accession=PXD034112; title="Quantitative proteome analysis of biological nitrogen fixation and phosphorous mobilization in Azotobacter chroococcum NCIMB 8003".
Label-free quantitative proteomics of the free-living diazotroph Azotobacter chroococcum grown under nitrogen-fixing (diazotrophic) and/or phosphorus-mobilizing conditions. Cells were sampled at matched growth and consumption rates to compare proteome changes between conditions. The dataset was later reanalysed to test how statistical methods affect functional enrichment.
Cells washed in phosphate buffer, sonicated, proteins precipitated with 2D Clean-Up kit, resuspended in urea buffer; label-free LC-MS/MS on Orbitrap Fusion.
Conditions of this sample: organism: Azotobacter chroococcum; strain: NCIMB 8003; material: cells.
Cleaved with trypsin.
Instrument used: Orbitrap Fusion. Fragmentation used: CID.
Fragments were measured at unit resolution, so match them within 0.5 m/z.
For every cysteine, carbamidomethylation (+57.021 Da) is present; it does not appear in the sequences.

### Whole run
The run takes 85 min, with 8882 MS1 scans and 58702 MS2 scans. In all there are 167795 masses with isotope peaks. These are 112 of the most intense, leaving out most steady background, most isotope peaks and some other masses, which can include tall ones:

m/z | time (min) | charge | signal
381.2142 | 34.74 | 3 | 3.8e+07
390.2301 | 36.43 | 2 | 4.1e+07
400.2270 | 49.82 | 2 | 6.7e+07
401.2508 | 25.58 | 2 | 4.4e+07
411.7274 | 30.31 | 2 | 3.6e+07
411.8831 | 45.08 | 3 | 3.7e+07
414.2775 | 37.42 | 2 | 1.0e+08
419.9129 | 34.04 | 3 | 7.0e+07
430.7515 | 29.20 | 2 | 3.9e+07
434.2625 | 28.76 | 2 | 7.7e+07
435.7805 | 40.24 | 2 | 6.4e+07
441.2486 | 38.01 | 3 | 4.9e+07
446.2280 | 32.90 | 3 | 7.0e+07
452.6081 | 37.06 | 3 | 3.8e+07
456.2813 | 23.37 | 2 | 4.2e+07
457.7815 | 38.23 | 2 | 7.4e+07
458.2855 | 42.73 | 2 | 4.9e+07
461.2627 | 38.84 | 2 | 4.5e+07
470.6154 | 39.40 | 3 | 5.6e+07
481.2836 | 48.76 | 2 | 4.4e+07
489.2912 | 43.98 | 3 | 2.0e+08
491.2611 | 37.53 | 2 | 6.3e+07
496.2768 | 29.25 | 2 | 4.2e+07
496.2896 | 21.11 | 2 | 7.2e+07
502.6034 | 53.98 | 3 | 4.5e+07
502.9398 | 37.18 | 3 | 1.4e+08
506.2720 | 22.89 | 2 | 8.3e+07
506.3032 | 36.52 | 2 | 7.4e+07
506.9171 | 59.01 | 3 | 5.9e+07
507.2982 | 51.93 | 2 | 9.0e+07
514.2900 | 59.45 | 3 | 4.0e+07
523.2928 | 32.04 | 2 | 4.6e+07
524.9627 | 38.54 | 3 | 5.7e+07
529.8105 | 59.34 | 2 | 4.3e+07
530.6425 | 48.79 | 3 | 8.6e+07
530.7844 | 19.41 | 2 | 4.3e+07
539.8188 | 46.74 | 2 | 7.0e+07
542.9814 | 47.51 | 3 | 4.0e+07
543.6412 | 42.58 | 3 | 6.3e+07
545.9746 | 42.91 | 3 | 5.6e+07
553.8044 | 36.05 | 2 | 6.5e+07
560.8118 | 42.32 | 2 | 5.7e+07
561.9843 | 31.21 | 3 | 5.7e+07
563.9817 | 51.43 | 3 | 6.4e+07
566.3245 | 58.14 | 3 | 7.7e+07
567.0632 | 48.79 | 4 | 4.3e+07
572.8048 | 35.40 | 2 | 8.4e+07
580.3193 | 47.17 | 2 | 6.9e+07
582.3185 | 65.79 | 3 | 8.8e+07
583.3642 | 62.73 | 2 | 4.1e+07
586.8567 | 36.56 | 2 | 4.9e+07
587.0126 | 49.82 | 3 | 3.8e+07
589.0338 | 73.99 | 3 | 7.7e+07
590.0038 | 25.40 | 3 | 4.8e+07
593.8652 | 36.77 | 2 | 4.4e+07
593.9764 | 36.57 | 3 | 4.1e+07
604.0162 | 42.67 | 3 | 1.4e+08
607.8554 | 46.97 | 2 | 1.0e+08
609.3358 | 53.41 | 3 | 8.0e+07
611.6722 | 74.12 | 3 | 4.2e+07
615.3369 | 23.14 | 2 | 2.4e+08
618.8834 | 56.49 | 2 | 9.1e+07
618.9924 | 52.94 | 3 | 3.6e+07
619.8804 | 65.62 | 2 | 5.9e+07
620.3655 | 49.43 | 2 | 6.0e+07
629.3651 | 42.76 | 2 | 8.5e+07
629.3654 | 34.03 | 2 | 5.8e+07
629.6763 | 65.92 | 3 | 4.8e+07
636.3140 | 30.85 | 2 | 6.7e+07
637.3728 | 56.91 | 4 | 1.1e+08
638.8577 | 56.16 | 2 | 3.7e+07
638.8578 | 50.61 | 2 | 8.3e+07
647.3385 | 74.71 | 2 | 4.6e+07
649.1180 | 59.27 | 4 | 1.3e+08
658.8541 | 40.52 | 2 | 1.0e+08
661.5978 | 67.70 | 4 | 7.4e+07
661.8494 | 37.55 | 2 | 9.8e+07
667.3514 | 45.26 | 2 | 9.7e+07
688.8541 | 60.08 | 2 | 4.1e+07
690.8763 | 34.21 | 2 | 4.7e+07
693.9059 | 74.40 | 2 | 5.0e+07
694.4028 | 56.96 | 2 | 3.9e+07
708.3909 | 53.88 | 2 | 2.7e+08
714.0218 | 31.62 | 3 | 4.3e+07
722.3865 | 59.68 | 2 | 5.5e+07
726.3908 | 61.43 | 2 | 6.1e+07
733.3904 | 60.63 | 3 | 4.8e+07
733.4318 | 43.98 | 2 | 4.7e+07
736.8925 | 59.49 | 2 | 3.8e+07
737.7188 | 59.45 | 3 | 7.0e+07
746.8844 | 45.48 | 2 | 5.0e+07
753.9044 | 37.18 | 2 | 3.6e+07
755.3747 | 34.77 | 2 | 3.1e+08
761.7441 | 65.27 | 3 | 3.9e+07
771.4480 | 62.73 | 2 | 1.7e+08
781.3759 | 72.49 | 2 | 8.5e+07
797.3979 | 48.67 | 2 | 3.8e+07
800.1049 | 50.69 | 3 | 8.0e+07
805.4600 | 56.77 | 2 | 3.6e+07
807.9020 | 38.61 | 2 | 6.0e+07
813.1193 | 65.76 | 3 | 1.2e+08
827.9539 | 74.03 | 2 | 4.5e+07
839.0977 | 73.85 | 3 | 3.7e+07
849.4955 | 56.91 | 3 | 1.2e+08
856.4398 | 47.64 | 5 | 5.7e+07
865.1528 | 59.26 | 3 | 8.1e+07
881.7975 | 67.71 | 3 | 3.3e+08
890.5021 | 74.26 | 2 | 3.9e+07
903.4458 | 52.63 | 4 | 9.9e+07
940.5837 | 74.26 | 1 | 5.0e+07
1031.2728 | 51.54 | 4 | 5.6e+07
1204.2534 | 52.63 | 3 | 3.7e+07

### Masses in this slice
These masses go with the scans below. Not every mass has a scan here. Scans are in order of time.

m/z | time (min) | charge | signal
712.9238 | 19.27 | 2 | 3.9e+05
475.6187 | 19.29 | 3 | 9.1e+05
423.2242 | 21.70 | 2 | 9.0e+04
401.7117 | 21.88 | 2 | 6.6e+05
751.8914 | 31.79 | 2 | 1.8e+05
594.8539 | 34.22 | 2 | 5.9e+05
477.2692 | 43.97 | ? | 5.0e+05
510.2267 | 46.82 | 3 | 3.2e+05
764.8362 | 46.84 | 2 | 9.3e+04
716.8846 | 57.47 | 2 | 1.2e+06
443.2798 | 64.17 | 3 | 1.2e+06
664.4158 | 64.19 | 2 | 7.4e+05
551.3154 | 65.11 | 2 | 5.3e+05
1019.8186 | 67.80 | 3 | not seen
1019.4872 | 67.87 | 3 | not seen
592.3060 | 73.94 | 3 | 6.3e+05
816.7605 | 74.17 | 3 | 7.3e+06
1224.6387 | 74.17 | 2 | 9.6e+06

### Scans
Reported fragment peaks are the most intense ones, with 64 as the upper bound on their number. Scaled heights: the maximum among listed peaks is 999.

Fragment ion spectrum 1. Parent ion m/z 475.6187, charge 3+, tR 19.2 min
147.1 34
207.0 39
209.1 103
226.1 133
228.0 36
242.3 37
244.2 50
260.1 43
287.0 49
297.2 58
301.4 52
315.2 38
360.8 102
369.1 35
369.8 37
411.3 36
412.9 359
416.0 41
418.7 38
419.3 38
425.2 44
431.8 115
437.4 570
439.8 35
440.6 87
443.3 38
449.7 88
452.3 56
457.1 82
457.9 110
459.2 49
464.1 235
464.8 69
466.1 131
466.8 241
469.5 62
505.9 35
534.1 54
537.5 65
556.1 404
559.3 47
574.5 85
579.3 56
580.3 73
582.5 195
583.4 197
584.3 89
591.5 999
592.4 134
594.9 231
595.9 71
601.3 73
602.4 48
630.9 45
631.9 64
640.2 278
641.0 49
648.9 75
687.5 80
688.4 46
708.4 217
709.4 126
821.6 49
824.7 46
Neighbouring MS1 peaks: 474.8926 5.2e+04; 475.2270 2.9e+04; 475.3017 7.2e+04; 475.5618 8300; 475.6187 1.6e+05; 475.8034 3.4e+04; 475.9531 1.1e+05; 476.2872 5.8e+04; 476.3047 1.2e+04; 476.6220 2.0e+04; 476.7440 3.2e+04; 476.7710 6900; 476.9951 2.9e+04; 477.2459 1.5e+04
Shortlist: {"DKATGKHQSIVIK": 0.99}
Fragment matches:
| m/z | ion |
|---|---|
| 147.1 | y_1 |
| 209.1 | b_4++ |
| 226.1 | b_2-H2O |
| 244.2 | b_2 |
| 260.1 | y_2 |
| 297.2 | b_3-H2O |
| 301.4 | b_6++ |
| 315.2 | b_3 |
| 360.8 | b_7-H2O++ |
| 369.8 | b_7++ |
| 412.9 | y_7++ |
| 437.4 | y_12+++ |
| 556.1 | y_10++ |
| 559.3 | y_5 |
| 574.5 | b_11-H2O++ |
| 582.5 | y_11-H2O++ |
| 583.4 | b_11++ or b_6-H2O |
| 591.5 | y_11++ |
| 601.3 | b_6 |
| 640.2 | b_12++ |
| 687.5 | y_6 |
| 688.4 | y_6 iso1 |

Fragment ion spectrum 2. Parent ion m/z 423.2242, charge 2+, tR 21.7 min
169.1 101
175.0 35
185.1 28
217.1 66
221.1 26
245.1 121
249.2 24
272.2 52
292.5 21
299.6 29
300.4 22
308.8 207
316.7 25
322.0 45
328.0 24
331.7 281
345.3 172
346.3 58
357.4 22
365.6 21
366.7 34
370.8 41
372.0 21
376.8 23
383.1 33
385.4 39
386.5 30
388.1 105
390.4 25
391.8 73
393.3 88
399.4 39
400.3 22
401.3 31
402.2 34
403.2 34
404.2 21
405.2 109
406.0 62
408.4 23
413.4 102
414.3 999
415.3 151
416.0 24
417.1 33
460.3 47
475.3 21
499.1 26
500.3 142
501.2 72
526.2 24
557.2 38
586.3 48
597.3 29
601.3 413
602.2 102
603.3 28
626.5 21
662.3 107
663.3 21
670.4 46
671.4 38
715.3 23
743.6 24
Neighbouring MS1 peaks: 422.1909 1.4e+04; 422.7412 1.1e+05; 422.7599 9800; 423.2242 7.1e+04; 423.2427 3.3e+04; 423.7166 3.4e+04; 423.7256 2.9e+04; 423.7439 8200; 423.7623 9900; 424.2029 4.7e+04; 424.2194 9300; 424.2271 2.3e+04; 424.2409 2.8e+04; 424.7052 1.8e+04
Shortlist: {"LMTNNPR": 0.98}
Fragment matches:
| m/z | ion |
|---|---|
| 175.0 | y_1 |
| 217.1 | a_2 |
| 245.1 | b_2 |
| 272.2 | y_2 |
| 414.3 | precursor-H2O++ |
| 500.3 | y_4 |
| 557.2 | b_5-NH3 |
| 601.3 | y_5 |
| 602.2 | y_5 iso1 |
| 715.3 | y_6-NH3 |

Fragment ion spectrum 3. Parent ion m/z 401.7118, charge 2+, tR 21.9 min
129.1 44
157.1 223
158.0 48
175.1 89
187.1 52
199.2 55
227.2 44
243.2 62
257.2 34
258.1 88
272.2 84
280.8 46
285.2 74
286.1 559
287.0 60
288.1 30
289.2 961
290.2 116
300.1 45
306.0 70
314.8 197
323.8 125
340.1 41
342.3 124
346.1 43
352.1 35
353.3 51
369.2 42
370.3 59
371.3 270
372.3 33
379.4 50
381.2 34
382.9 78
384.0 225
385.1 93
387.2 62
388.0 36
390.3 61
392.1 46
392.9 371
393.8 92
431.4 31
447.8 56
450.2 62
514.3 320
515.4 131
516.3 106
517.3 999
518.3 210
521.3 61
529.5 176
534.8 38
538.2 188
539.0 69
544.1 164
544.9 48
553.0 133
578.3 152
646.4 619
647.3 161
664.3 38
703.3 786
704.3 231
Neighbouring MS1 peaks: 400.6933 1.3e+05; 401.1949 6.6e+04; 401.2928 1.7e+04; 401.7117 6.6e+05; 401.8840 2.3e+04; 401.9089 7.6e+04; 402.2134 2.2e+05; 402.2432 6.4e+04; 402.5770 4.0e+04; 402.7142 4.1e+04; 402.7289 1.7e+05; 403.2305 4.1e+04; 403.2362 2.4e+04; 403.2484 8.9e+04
Shortlist: {"VGEIDNR": 0.70, "VGELDNR": 0.20}
Fragment matches (top candidate):
| m/z | ion |
|---|---|
| 129.1 | a_2 |
| 157.1 | b_2 |
| 175.1 | y_1 |
| 258.1 | a_3 |
| 272.2 | y_2-NH3 |
| 286.1 | b_3 |
| 289.2 | y_2 |
| 323.8 | y_5++ |
| 381.2 | b_4-H2O |
| 387.2 | y_3-NH3 |
| 392.9 | precursor-H2O++ |
| 514.3 | b_5 |
| 515.4 | b_5 iso1 |
| 517.3 | y_4 |
| 518.3 | y_4 iso1 |
| 646.4 | y_5 |
| 647.3 | y_5 iso1 |
| 703.3 | y_6 |
| 704.3 | y_6 iso1 |

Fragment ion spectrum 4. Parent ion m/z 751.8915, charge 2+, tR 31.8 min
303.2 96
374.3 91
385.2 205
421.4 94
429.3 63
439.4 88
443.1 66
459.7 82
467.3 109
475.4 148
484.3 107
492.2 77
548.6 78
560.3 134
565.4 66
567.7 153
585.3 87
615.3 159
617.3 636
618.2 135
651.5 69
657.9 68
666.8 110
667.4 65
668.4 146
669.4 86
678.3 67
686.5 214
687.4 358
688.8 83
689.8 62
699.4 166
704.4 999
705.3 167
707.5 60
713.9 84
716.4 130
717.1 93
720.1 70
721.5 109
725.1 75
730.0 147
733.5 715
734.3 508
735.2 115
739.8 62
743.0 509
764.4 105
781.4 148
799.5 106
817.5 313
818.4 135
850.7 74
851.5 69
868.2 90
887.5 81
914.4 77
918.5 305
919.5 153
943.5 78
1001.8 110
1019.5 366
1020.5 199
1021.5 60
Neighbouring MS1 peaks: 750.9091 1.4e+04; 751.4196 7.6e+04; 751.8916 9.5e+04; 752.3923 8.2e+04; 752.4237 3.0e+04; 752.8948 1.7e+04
Shortlist: {"LGQNATTLSGGEAQR": 0.99}
Fragment matches:
| m/z | ion |
|---|---|
| 303.2 | y_2 |
| 374.3 | y_3 |
| 385.2 | a_4 |
| 467.3 | b_5-NH3 |
| 484.3 | b_5 |
| 560.3 | y_5 |
| 585.3 | b_6 |
| 617.3 | y_6 |
| 618.2 | y_6 iso1 |
| 657.9 | y_13-H2O++ |
| 668.4 | b_7-H2O |
| 687.4 | y_7-NH3 |
| 704.4 | y_7 |
| 705.3 | y_7 iso1 |
| 743.0 | precursor-H2O++ |
| 781.4 | b_8-H2O |
| 799.5 | b_8 |
| 817.5 | y_8 |
| 818.4 | y_8 iso1 |
| 918.5 | y_9 |
| 919.5 | y_9 iso1 |
| 943.5 | b_10 |
| 1019.5 | y_10 |
| 1020.5 | y_10 iso1 |

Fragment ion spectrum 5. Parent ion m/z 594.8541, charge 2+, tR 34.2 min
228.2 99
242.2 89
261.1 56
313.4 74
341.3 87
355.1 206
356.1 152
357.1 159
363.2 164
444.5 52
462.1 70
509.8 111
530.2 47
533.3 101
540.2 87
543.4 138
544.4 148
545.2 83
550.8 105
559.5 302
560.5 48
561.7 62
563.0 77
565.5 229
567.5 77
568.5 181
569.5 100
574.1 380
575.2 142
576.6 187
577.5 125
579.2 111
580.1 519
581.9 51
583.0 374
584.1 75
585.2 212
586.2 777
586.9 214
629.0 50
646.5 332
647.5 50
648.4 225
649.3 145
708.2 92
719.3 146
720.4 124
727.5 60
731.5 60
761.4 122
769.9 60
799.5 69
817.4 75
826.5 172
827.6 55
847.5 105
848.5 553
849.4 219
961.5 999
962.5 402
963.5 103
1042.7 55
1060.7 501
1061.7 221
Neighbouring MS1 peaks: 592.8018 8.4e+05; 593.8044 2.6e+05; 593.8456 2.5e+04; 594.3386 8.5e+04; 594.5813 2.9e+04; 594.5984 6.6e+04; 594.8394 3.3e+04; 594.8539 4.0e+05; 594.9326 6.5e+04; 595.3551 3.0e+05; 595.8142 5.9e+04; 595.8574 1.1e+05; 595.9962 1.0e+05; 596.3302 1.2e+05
Shortlist: {"KVLSDLAVSEK": 0.99}
Fragment matches:
| m/z | ion |
|---|---|
| 228.2 | b_2 |
| 313.4 | a_3 |
| 341.3 | b_3 |
| 363.2 | y_3 |
| 533.3 | y_5 |
| 543.4 | b_5 |
| 586.2 | precursor-H2O++ |
| 646.5 | y_6 |
| 647.5 | y_6 iso1 |
| 727.5 | b_7 |
| 761.4 | y_7 |
| 826.5 | b_8 |
| 827.6 | b_8 iso1 |
| 848.5 | y_8 |
| 849.4 | y_8 iso1 |
| 961.5 | y_9 |
| 962.5 | y_9 iso1 |
| 1060.7 | y_10 |
| 1061.7 | y_10 iso1 |

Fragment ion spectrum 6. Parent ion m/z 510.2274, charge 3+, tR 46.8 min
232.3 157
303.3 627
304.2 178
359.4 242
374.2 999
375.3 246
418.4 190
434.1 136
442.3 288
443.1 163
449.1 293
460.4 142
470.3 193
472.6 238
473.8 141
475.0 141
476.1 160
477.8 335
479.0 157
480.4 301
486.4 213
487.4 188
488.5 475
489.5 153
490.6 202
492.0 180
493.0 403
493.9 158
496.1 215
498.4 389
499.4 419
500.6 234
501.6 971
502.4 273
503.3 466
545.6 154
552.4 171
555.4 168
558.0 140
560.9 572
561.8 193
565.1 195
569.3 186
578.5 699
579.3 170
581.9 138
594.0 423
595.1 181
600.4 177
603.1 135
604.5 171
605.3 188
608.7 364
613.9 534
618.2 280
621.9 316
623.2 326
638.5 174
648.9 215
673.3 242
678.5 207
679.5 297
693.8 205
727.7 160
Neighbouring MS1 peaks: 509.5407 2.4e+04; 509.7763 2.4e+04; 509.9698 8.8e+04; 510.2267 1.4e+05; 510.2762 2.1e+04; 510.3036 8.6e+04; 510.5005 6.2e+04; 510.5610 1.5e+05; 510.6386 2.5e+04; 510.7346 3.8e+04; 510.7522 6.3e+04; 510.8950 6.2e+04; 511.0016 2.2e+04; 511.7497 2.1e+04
Shortlist: {"SGGFHFDYDEAAGR": 0.99}
Fragment matches:
| m/z | ion |
|---|---|
| 232.3 | y_2 |
| 303.3 | y_3 |
| 374.2 | y_4 |
| 375.3 | y_4 iso1 |
| 503.3 | y_5 |
| 578.5 | b_10++ |
| 613.9 | b_11++ |
| 618.2 | y_6 |

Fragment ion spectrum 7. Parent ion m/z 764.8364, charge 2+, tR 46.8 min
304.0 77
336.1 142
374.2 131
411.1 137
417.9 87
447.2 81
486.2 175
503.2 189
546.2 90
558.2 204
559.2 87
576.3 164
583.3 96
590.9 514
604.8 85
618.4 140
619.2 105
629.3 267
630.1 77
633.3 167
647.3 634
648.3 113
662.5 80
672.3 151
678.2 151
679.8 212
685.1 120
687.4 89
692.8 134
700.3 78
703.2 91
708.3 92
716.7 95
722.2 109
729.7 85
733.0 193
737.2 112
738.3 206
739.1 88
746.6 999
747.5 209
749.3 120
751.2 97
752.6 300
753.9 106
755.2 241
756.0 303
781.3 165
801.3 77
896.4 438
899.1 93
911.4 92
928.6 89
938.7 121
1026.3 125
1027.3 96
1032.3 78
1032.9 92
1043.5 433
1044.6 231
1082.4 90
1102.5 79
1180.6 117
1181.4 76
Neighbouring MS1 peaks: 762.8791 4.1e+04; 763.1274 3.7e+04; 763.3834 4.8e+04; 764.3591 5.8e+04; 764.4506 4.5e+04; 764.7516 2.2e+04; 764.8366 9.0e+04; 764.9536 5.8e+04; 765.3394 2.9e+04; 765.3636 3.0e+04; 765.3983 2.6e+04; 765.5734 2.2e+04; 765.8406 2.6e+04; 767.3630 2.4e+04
The same neutral mass as scan 6, in a different charge state and at about the same time. The peaks in common include scan 6's y_4, y_5 and y_6.
Shortlist: {"SGGFHFDYDEAAGR": 0.99}
Fragment matches:
| m/z | ion |
|---|---|
| 374.2 | y_4 |
| 486.2 | b_5 |
| 503.2 | y_5 |
| 590.9 | y_10++ |
| 618.4 | y_6 |
| 633.3 | b_6 |
| 692.8 | y_12++ |
| 756.0 | precursor-H2O++ |
| 781.3 | y_7 |
| 896.4 | y_8 |
| 911.4 | b_8 |
| 1043.5 | y_9 |
| 1044.6 | y_9 iso1 |
| 1180.6 | y_10 |

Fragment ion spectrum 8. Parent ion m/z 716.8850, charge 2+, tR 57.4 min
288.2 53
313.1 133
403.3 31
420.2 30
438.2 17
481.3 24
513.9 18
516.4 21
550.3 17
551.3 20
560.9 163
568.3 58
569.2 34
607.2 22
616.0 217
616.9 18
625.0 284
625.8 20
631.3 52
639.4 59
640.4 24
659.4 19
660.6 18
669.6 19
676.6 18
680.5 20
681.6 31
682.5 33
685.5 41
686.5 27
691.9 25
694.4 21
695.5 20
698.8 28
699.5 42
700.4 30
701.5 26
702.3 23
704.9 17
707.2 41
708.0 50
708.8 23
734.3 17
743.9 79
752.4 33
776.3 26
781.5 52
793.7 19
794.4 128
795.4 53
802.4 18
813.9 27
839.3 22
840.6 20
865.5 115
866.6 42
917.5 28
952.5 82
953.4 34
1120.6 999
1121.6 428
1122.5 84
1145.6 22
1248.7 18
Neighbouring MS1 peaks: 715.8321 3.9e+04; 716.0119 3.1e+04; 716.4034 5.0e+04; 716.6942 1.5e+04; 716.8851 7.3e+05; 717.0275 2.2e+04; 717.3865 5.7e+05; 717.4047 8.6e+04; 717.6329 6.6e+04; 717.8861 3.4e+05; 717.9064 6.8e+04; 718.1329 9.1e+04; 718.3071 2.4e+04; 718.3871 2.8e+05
Shortlist: {"ALQPASAYDLDLR": 0.99}
Fragment matches:
| m/z | ion |
|---|---|
| 288.2 | y_2 |
| 313.1 | b_3 |
| 403.3 | y_3 |
| 481.3 | b_5 |
| 516.4 | y_4 |
| 551.3 | b_6-NH3 |
| 560.9 | y_10++ |
| 568.3 | b_6 |
| 616.0 | y_11-H2O++ |
| 625.0 | y_11++ |
| 631.3 | y_5 |
| 639.4 | b_7 |
| 640.4 | b_7 iso1 |
| 681.6 | y_12++ |
| 708.0 | precursor-H2O++ |
| 794.4 | y_6 |
| 795.4 | y_6 iso1 |
| 865.5 | y_7 |
| 866.6 | y_7 iso1 |
| 917.5 | b_9 |
| 952.5 | y_8 |
| 953.4 | y_8 iso1 |
| 1120.6 | y_10 |
| 1121.6 | y_10 iso1 |
| 1145.6 | b_11 |

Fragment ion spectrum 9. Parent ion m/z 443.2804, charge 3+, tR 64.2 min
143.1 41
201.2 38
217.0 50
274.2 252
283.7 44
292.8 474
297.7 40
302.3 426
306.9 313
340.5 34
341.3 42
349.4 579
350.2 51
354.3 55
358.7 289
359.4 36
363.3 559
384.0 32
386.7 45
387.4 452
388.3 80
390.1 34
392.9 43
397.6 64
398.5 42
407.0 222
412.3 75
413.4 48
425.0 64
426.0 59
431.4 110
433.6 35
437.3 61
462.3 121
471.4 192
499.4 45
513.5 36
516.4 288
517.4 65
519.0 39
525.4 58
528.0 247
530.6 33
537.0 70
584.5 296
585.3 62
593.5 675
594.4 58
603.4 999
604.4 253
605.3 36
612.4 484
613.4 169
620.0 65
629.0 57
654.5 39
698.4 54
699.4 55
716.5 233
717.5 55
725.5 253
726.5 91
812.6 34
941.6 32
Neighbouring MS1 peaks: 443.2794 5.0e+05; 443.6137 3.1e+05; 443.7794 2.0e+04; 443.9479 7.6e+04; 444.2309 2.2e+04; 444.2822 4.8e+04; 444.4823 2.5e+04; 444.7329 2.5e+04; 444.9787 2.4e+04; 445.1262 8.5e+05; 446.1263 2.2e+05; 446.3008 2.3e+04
Shortlist: {"AALRSILSELVR": 0.99}
Fragment matches:
| m/z | ion |
|---|---|
| 143.1 | b_2 |
| 274.2 | y_2 |
| 302.3 | y_5++ |
| 306.9 | b_6++ |
| 358.7 | y_6++ |
| 363.3 | b_7++ |
| 387.4 | y_3 |
| 388.3 | y_3 iso1 |
| 407.0 | b_8++ |
| 412.3 | b_4 |
| 462.3 | b_9-H2O++ |
| 471.4 | b_9++ |
| 499.4 | b_5 |
| 516.4 | y_4 |
| 517.4 | y_4 iso1 |
| 528.0 | b_10++ or y_9-H2O++ |
| 537.0 | y_9++ |
| 584.5 | y_10-H2O++ or a_6 |
| 593.5 | y_10++ |
| 603.4 | y_5 |
| 604.4 | y_5 iso1 |
| 612.4 | b_6 |
| 613.4 | b_6 iso1 |
| 629.0 | y_11++ |
| 699.4 | y_6-NH3 |
| 716.5 | y_6 |
| 717.5 | y_6 iso1 |
| 725.5 | b_7 |
| 726.5 | b_7 iso1 |
| 812.6 | b_8 |
| 941.6 | b_9 |

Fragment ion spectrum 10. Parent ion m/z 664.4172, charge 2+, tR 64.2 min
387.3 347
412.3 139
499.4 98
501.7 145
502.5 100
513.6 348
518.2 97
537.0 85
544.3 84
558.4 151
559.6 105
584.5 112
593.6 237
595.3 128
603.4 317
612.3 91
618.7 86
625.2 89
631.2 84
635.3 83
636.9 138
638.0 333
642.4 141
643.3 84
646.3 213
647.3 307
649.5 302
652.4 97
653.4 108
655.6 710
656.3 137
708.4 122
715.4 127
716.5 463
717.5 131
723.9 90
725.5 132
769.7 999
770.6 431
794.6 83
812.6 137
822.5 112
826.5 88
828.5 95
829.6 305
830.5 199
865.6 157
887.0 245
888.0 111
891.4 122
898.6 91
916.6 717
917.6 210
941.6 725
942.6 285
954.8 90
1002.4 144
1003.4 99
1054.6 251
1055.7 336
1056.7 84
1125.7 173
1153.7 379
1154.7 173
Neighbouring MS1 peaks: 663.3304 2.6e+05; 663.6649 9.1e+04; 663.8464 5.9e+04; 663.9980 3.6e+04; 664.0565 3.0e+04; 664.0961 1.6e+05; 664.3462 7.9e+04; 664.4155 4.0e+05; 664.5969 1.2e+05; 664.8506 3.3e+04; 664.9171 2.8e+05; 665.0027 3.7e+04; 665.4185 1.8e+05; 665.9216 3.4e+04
Same neutral mass as scan 9, in a different charge state and at about the same time. The peaks in common include that scan's b_7, b_8, b_9, y_3, y_5, y_6, y_9++ and y_10++.
Shortlist: {"AALRSILSELVR": 0.99}
Fragment matches:
| m/z | ion |
|---|---|
| 387.3 | y_3 |
| 412.3 | b_4 |
| 499.4 | b_5 |
| 537.0 | y_9++ |
| 593.6 | y_10++ |
| 603.4 | y_5 |
| 655.6 | precursor-H2O++ |
| 716.5 | y_6 |
| 717.5 | y_6 iso1 |
| 725.5 | b_7 |
| 794.6 | b_8-H2O |
| 812.6 | b_8 |
| 829.6 | y_7 |
| 830.5 | y_7 iso1 |
| 898.6 | y_8-H2O |
| 916.6 | y_8 |
| 917.6 | y_8 iso1 |
| 941.6 | b_9 |
| 942.6 | b_9 iso1 |
| 1153.7 | b_11 |
| 1154.7 | b_11 iso1 |

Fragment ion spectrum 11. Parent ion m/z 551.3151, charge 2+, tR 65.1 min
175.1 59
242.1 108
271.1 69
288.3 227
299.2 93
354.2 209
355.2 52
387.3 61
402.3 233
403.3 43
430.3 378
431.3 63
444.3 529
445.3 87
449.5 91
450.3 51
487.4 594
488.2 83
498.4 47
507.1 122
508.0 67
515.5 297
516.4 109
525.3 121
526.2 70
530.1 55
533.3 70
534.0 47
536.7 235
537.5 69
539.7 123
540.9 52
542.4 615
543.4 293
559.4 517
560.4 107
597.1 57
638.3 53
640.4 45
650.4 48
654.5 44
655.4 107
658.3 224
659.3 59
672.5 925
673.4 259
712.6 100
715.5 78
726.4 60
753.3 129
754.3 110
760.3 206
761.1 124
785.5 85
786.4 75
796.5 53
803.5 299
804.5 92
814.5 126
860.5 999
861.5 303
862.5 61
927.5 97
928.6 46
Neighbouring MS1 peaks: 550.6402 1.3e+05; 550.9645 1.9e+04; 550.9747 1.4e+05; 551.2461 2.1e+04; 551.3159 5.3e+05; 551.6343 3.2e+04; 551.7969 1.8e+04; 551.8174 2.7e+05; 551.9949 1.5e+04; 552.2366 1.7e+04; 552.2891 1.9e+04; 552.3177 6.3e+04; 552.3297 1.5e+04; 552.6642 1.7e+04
Shortlist: {"AGIGMLDGVLR": 0.99}
Fragment matches:
| m/z | ion |
|---|---|
| 175.1 | y_1 |
| 242.1 | b_3 |
| 288.3 | y_2 |
| 299.2 | b_4 |
| 387.3 | y_3 |
| 402.3 | y_7++ or a_5 |
| 430.3 | b_5 |
| 431.3 | b_5 iso1 |
| 444.3 | y_4 |
| 445.3 | y_4 iso1 |
| 487.4 | y_9++ |
| 525.3 | b_6-H2O |
| 542.4 | precursor-H2O++ |
| 559.4 | y_5 |
| 560.4 | y_5 iso1 |
| 640.4 | b_7-H2O |
| 654.5 | y_6-H2O |
| 655.4 | y_6-NH3 |
| 658.3 | b_7 |
| 659.3 | b_7 iso1 |
| 672.5 | y_6 |
| 673.4 | y_6 iso1 |
| 715.5 | b_8 |
| 785.5 | y_7-H2O |
| 796.5 | b_9-H2O |
| 803.5 | y_7 |
| 804.5 | y_7 iso1 |
| 814.5 | b_9 |
| 860.5 | y_8 |
| 861.5 | y_8 iso1 |
| 927.5 | b_10 |
| 928.6 | b_10 iso1 |

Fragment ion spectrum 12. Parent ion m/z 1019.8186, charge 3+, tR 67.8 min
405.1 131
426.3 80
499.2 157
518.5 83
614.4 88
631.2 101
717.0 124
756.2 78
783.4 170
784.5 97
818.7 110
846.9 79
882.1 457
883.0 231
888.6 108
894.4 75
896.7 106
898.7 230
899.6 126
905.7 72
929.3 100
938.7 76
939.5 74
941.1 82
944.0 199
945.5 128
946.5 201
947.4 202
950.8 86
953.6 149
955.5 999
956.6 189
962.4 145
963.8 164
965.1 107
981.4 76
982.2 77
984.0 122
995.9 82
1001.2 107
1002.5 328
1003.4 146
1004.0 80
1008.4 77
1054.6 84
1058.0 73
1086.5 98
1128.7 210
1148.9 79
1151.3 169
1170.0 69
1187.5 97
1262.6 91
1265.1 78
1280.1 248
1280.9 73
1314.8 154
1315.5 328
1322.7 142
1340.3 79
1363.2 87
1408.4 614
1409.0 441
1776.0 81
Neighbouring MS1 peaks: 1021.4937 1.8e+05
Shortlist: {"IQWAGEAMFIGESGSGHAVVMDGPPENGGR isolated at M+1": 0.90}
Fragment matches:
| m/z | ion |
|---|---|
| 499.2 | b_4 |
| 614.4 | y_12++ |
| 783.4 | y_8 |
| 784.5 | y_8 iso1 |
| 946.5 | y_20-H2O++ |
| 955.5 | y_20++ |
| 965.1 | b_19++ |
| 982.2 | y_29+++ |
| 1128.7 | y_11 or b_22-H2O++ |
| 1151.3 | y_23++ |
| 1315.5 | y_27++ |
| 1408.4 | y_28++ |

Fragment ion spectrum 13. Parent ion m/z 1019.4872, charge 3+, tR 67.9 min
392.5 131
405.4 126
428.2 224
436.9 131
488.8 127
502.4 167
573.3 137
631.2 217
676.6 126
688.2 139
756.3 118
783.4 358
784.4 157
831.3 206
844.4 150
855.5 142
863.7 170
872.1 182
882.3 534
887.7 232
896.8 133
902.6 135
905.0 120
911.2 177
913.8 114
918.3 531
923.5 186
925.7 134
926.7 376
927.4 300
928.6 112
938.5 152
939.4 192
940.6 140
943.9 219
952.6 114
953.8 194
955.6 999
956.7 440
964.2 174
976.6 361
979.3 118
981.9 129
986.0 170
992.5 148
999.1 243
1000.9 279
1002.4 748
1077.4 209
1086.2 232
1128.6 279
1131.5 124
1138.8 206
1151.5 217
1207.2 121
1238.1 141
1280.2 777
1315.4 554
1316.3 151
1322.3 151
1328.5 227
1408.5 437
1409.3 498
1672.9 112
Shortlist: no reliable match

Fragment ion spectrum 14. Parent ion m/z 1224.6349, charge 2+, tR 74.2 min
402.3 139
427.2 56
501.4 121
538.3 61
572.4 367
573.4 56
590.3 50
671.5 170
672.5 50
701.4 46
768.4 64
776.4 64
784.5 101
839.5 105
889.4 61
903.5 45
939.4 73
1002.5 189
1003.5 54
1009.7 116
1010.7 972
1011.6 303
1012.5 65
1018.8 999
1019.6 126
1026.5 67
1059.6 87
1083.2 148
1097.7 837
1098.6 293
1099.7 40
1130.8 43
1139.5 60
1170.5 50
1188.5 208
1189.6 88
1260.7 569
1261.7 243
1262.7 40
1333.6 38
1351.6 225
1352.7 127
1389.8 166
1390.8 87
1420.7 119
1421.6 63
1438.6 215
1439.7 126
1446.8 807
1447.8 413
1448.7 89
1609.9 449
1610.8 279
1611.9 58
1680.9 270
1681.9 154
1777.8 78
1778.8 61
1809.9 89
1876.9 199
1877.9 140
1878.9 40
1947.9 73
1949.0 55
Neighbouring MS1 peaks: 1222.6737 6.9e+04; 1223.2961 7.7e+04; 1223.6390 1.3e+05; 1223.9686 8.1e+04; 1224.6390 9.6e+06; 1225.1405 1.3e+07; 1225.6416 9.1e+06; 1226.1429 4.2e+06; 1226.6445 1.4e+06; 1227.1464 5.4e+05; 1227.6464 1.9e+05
Shortlist: {"VAIEPEEAYGEYSPELVAVLNR": 0.99}
Fragment matches:
| m/z | ion |
|---|---|
| 402.3 | y_3 |
| 501.4 | y_4 |
| 572.4 | y_5 |
| 573.4 | y_5 iso1 |
| 671.5 | y_6 |
| 672.5 | y_6 iso1 |
| 768.4 | b_7 |
| 784.5 | y_7 |
| 839.5 | b_8 |
| 1002.5 | b_9 |
| 1003.5 | b_9 iso1 |
| 1009.7 | y_18-H2O++ |
| 1010.7 | y_9 |
| 1011.6 | y_9 iso1 |
| 1018.8 | y_18++ |
| 1059.6 | b_10 |
| 1083.2 | y_19++ |
| 1097.7 | y_10 |
| 1098.6 | y_10 iso1 |
| 1130.8 | y_20-H2O++ |
| 1139.5 | y_20++ |
| 1170.5 | b_11-H2O |
| 1188.5 | b_11 |
| 1189.6 | b_11 iso1 |
| 1260.7 | y_11 |
| 1261.7 | y_11 iso1 |
| 1333.6 | b_12-H2O |
| 1351.6 | b_12 |
| 1352.7 | b_12 iso1 |
| 1389.8 | y_12 |
| 1390.8 | y_12 iso1 |
| 1420.7 | b_13-H2O |
| 1421.6 | b_13-H2O iso1 |
| 1438.6 | b_13 |
| 1439.7 | b_13 iso1 |
| 1446.8 | y_13 |
| 1447.8 | y_13 iso1 |
| 1609.9 | y_14 |
| 1610.8 | y_14 iso1 |
| 1680.9 | y_15 |
| 1681.9 | y_15 iso1 |
| 1777.8 | b_16 |
| 1778.8 | b_16 iso1 |
| 1809.9 | y_16 |
| 1876.9 | b_17 |
| 1877.9 | b_17 iso1 |
| 1947.9 | b_18 |
| 1949.0 | b_18 iso1 |

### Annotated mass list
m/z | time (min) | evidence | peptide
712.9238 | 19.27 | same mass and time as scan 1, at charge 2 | DKATGKHQSIVIK
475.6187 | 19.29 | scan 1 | DKATGKHQSIVIK
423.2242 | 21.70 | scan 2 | LMTNNPR
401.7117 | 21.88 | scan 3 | VGEIDNR (I or L uncertain)
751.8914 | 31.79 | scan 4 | LGQNATTLSGGEAQR
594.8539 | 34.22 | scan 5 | KVLSDLAVSEK
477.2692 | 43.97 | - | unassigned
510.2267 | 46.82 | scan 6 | SGGFHFDYDEAAGR
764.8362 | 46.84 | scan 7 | SGGFHFDYDEAAGR
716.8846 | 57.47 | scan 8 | ALQPASAYDLDLR
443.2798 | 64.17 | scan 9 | AALRSILSELVR
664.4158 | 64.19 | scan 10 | AALRSILSELVR
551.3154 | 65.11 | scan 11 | AGIGMLDGVLR
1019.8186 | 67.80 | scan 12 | IQWAGEAMFIGESGSGHAVVMDGPPENGGR isolated at M+1
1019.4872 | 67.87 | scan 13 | unassigned
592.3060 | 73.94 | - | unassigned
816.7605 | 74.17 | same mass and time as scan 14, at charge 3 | VAIEPEEAYGEYSPELVAVLNR
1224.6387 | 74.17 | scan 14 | VAIEPEEAYGEYSPELVAVLNR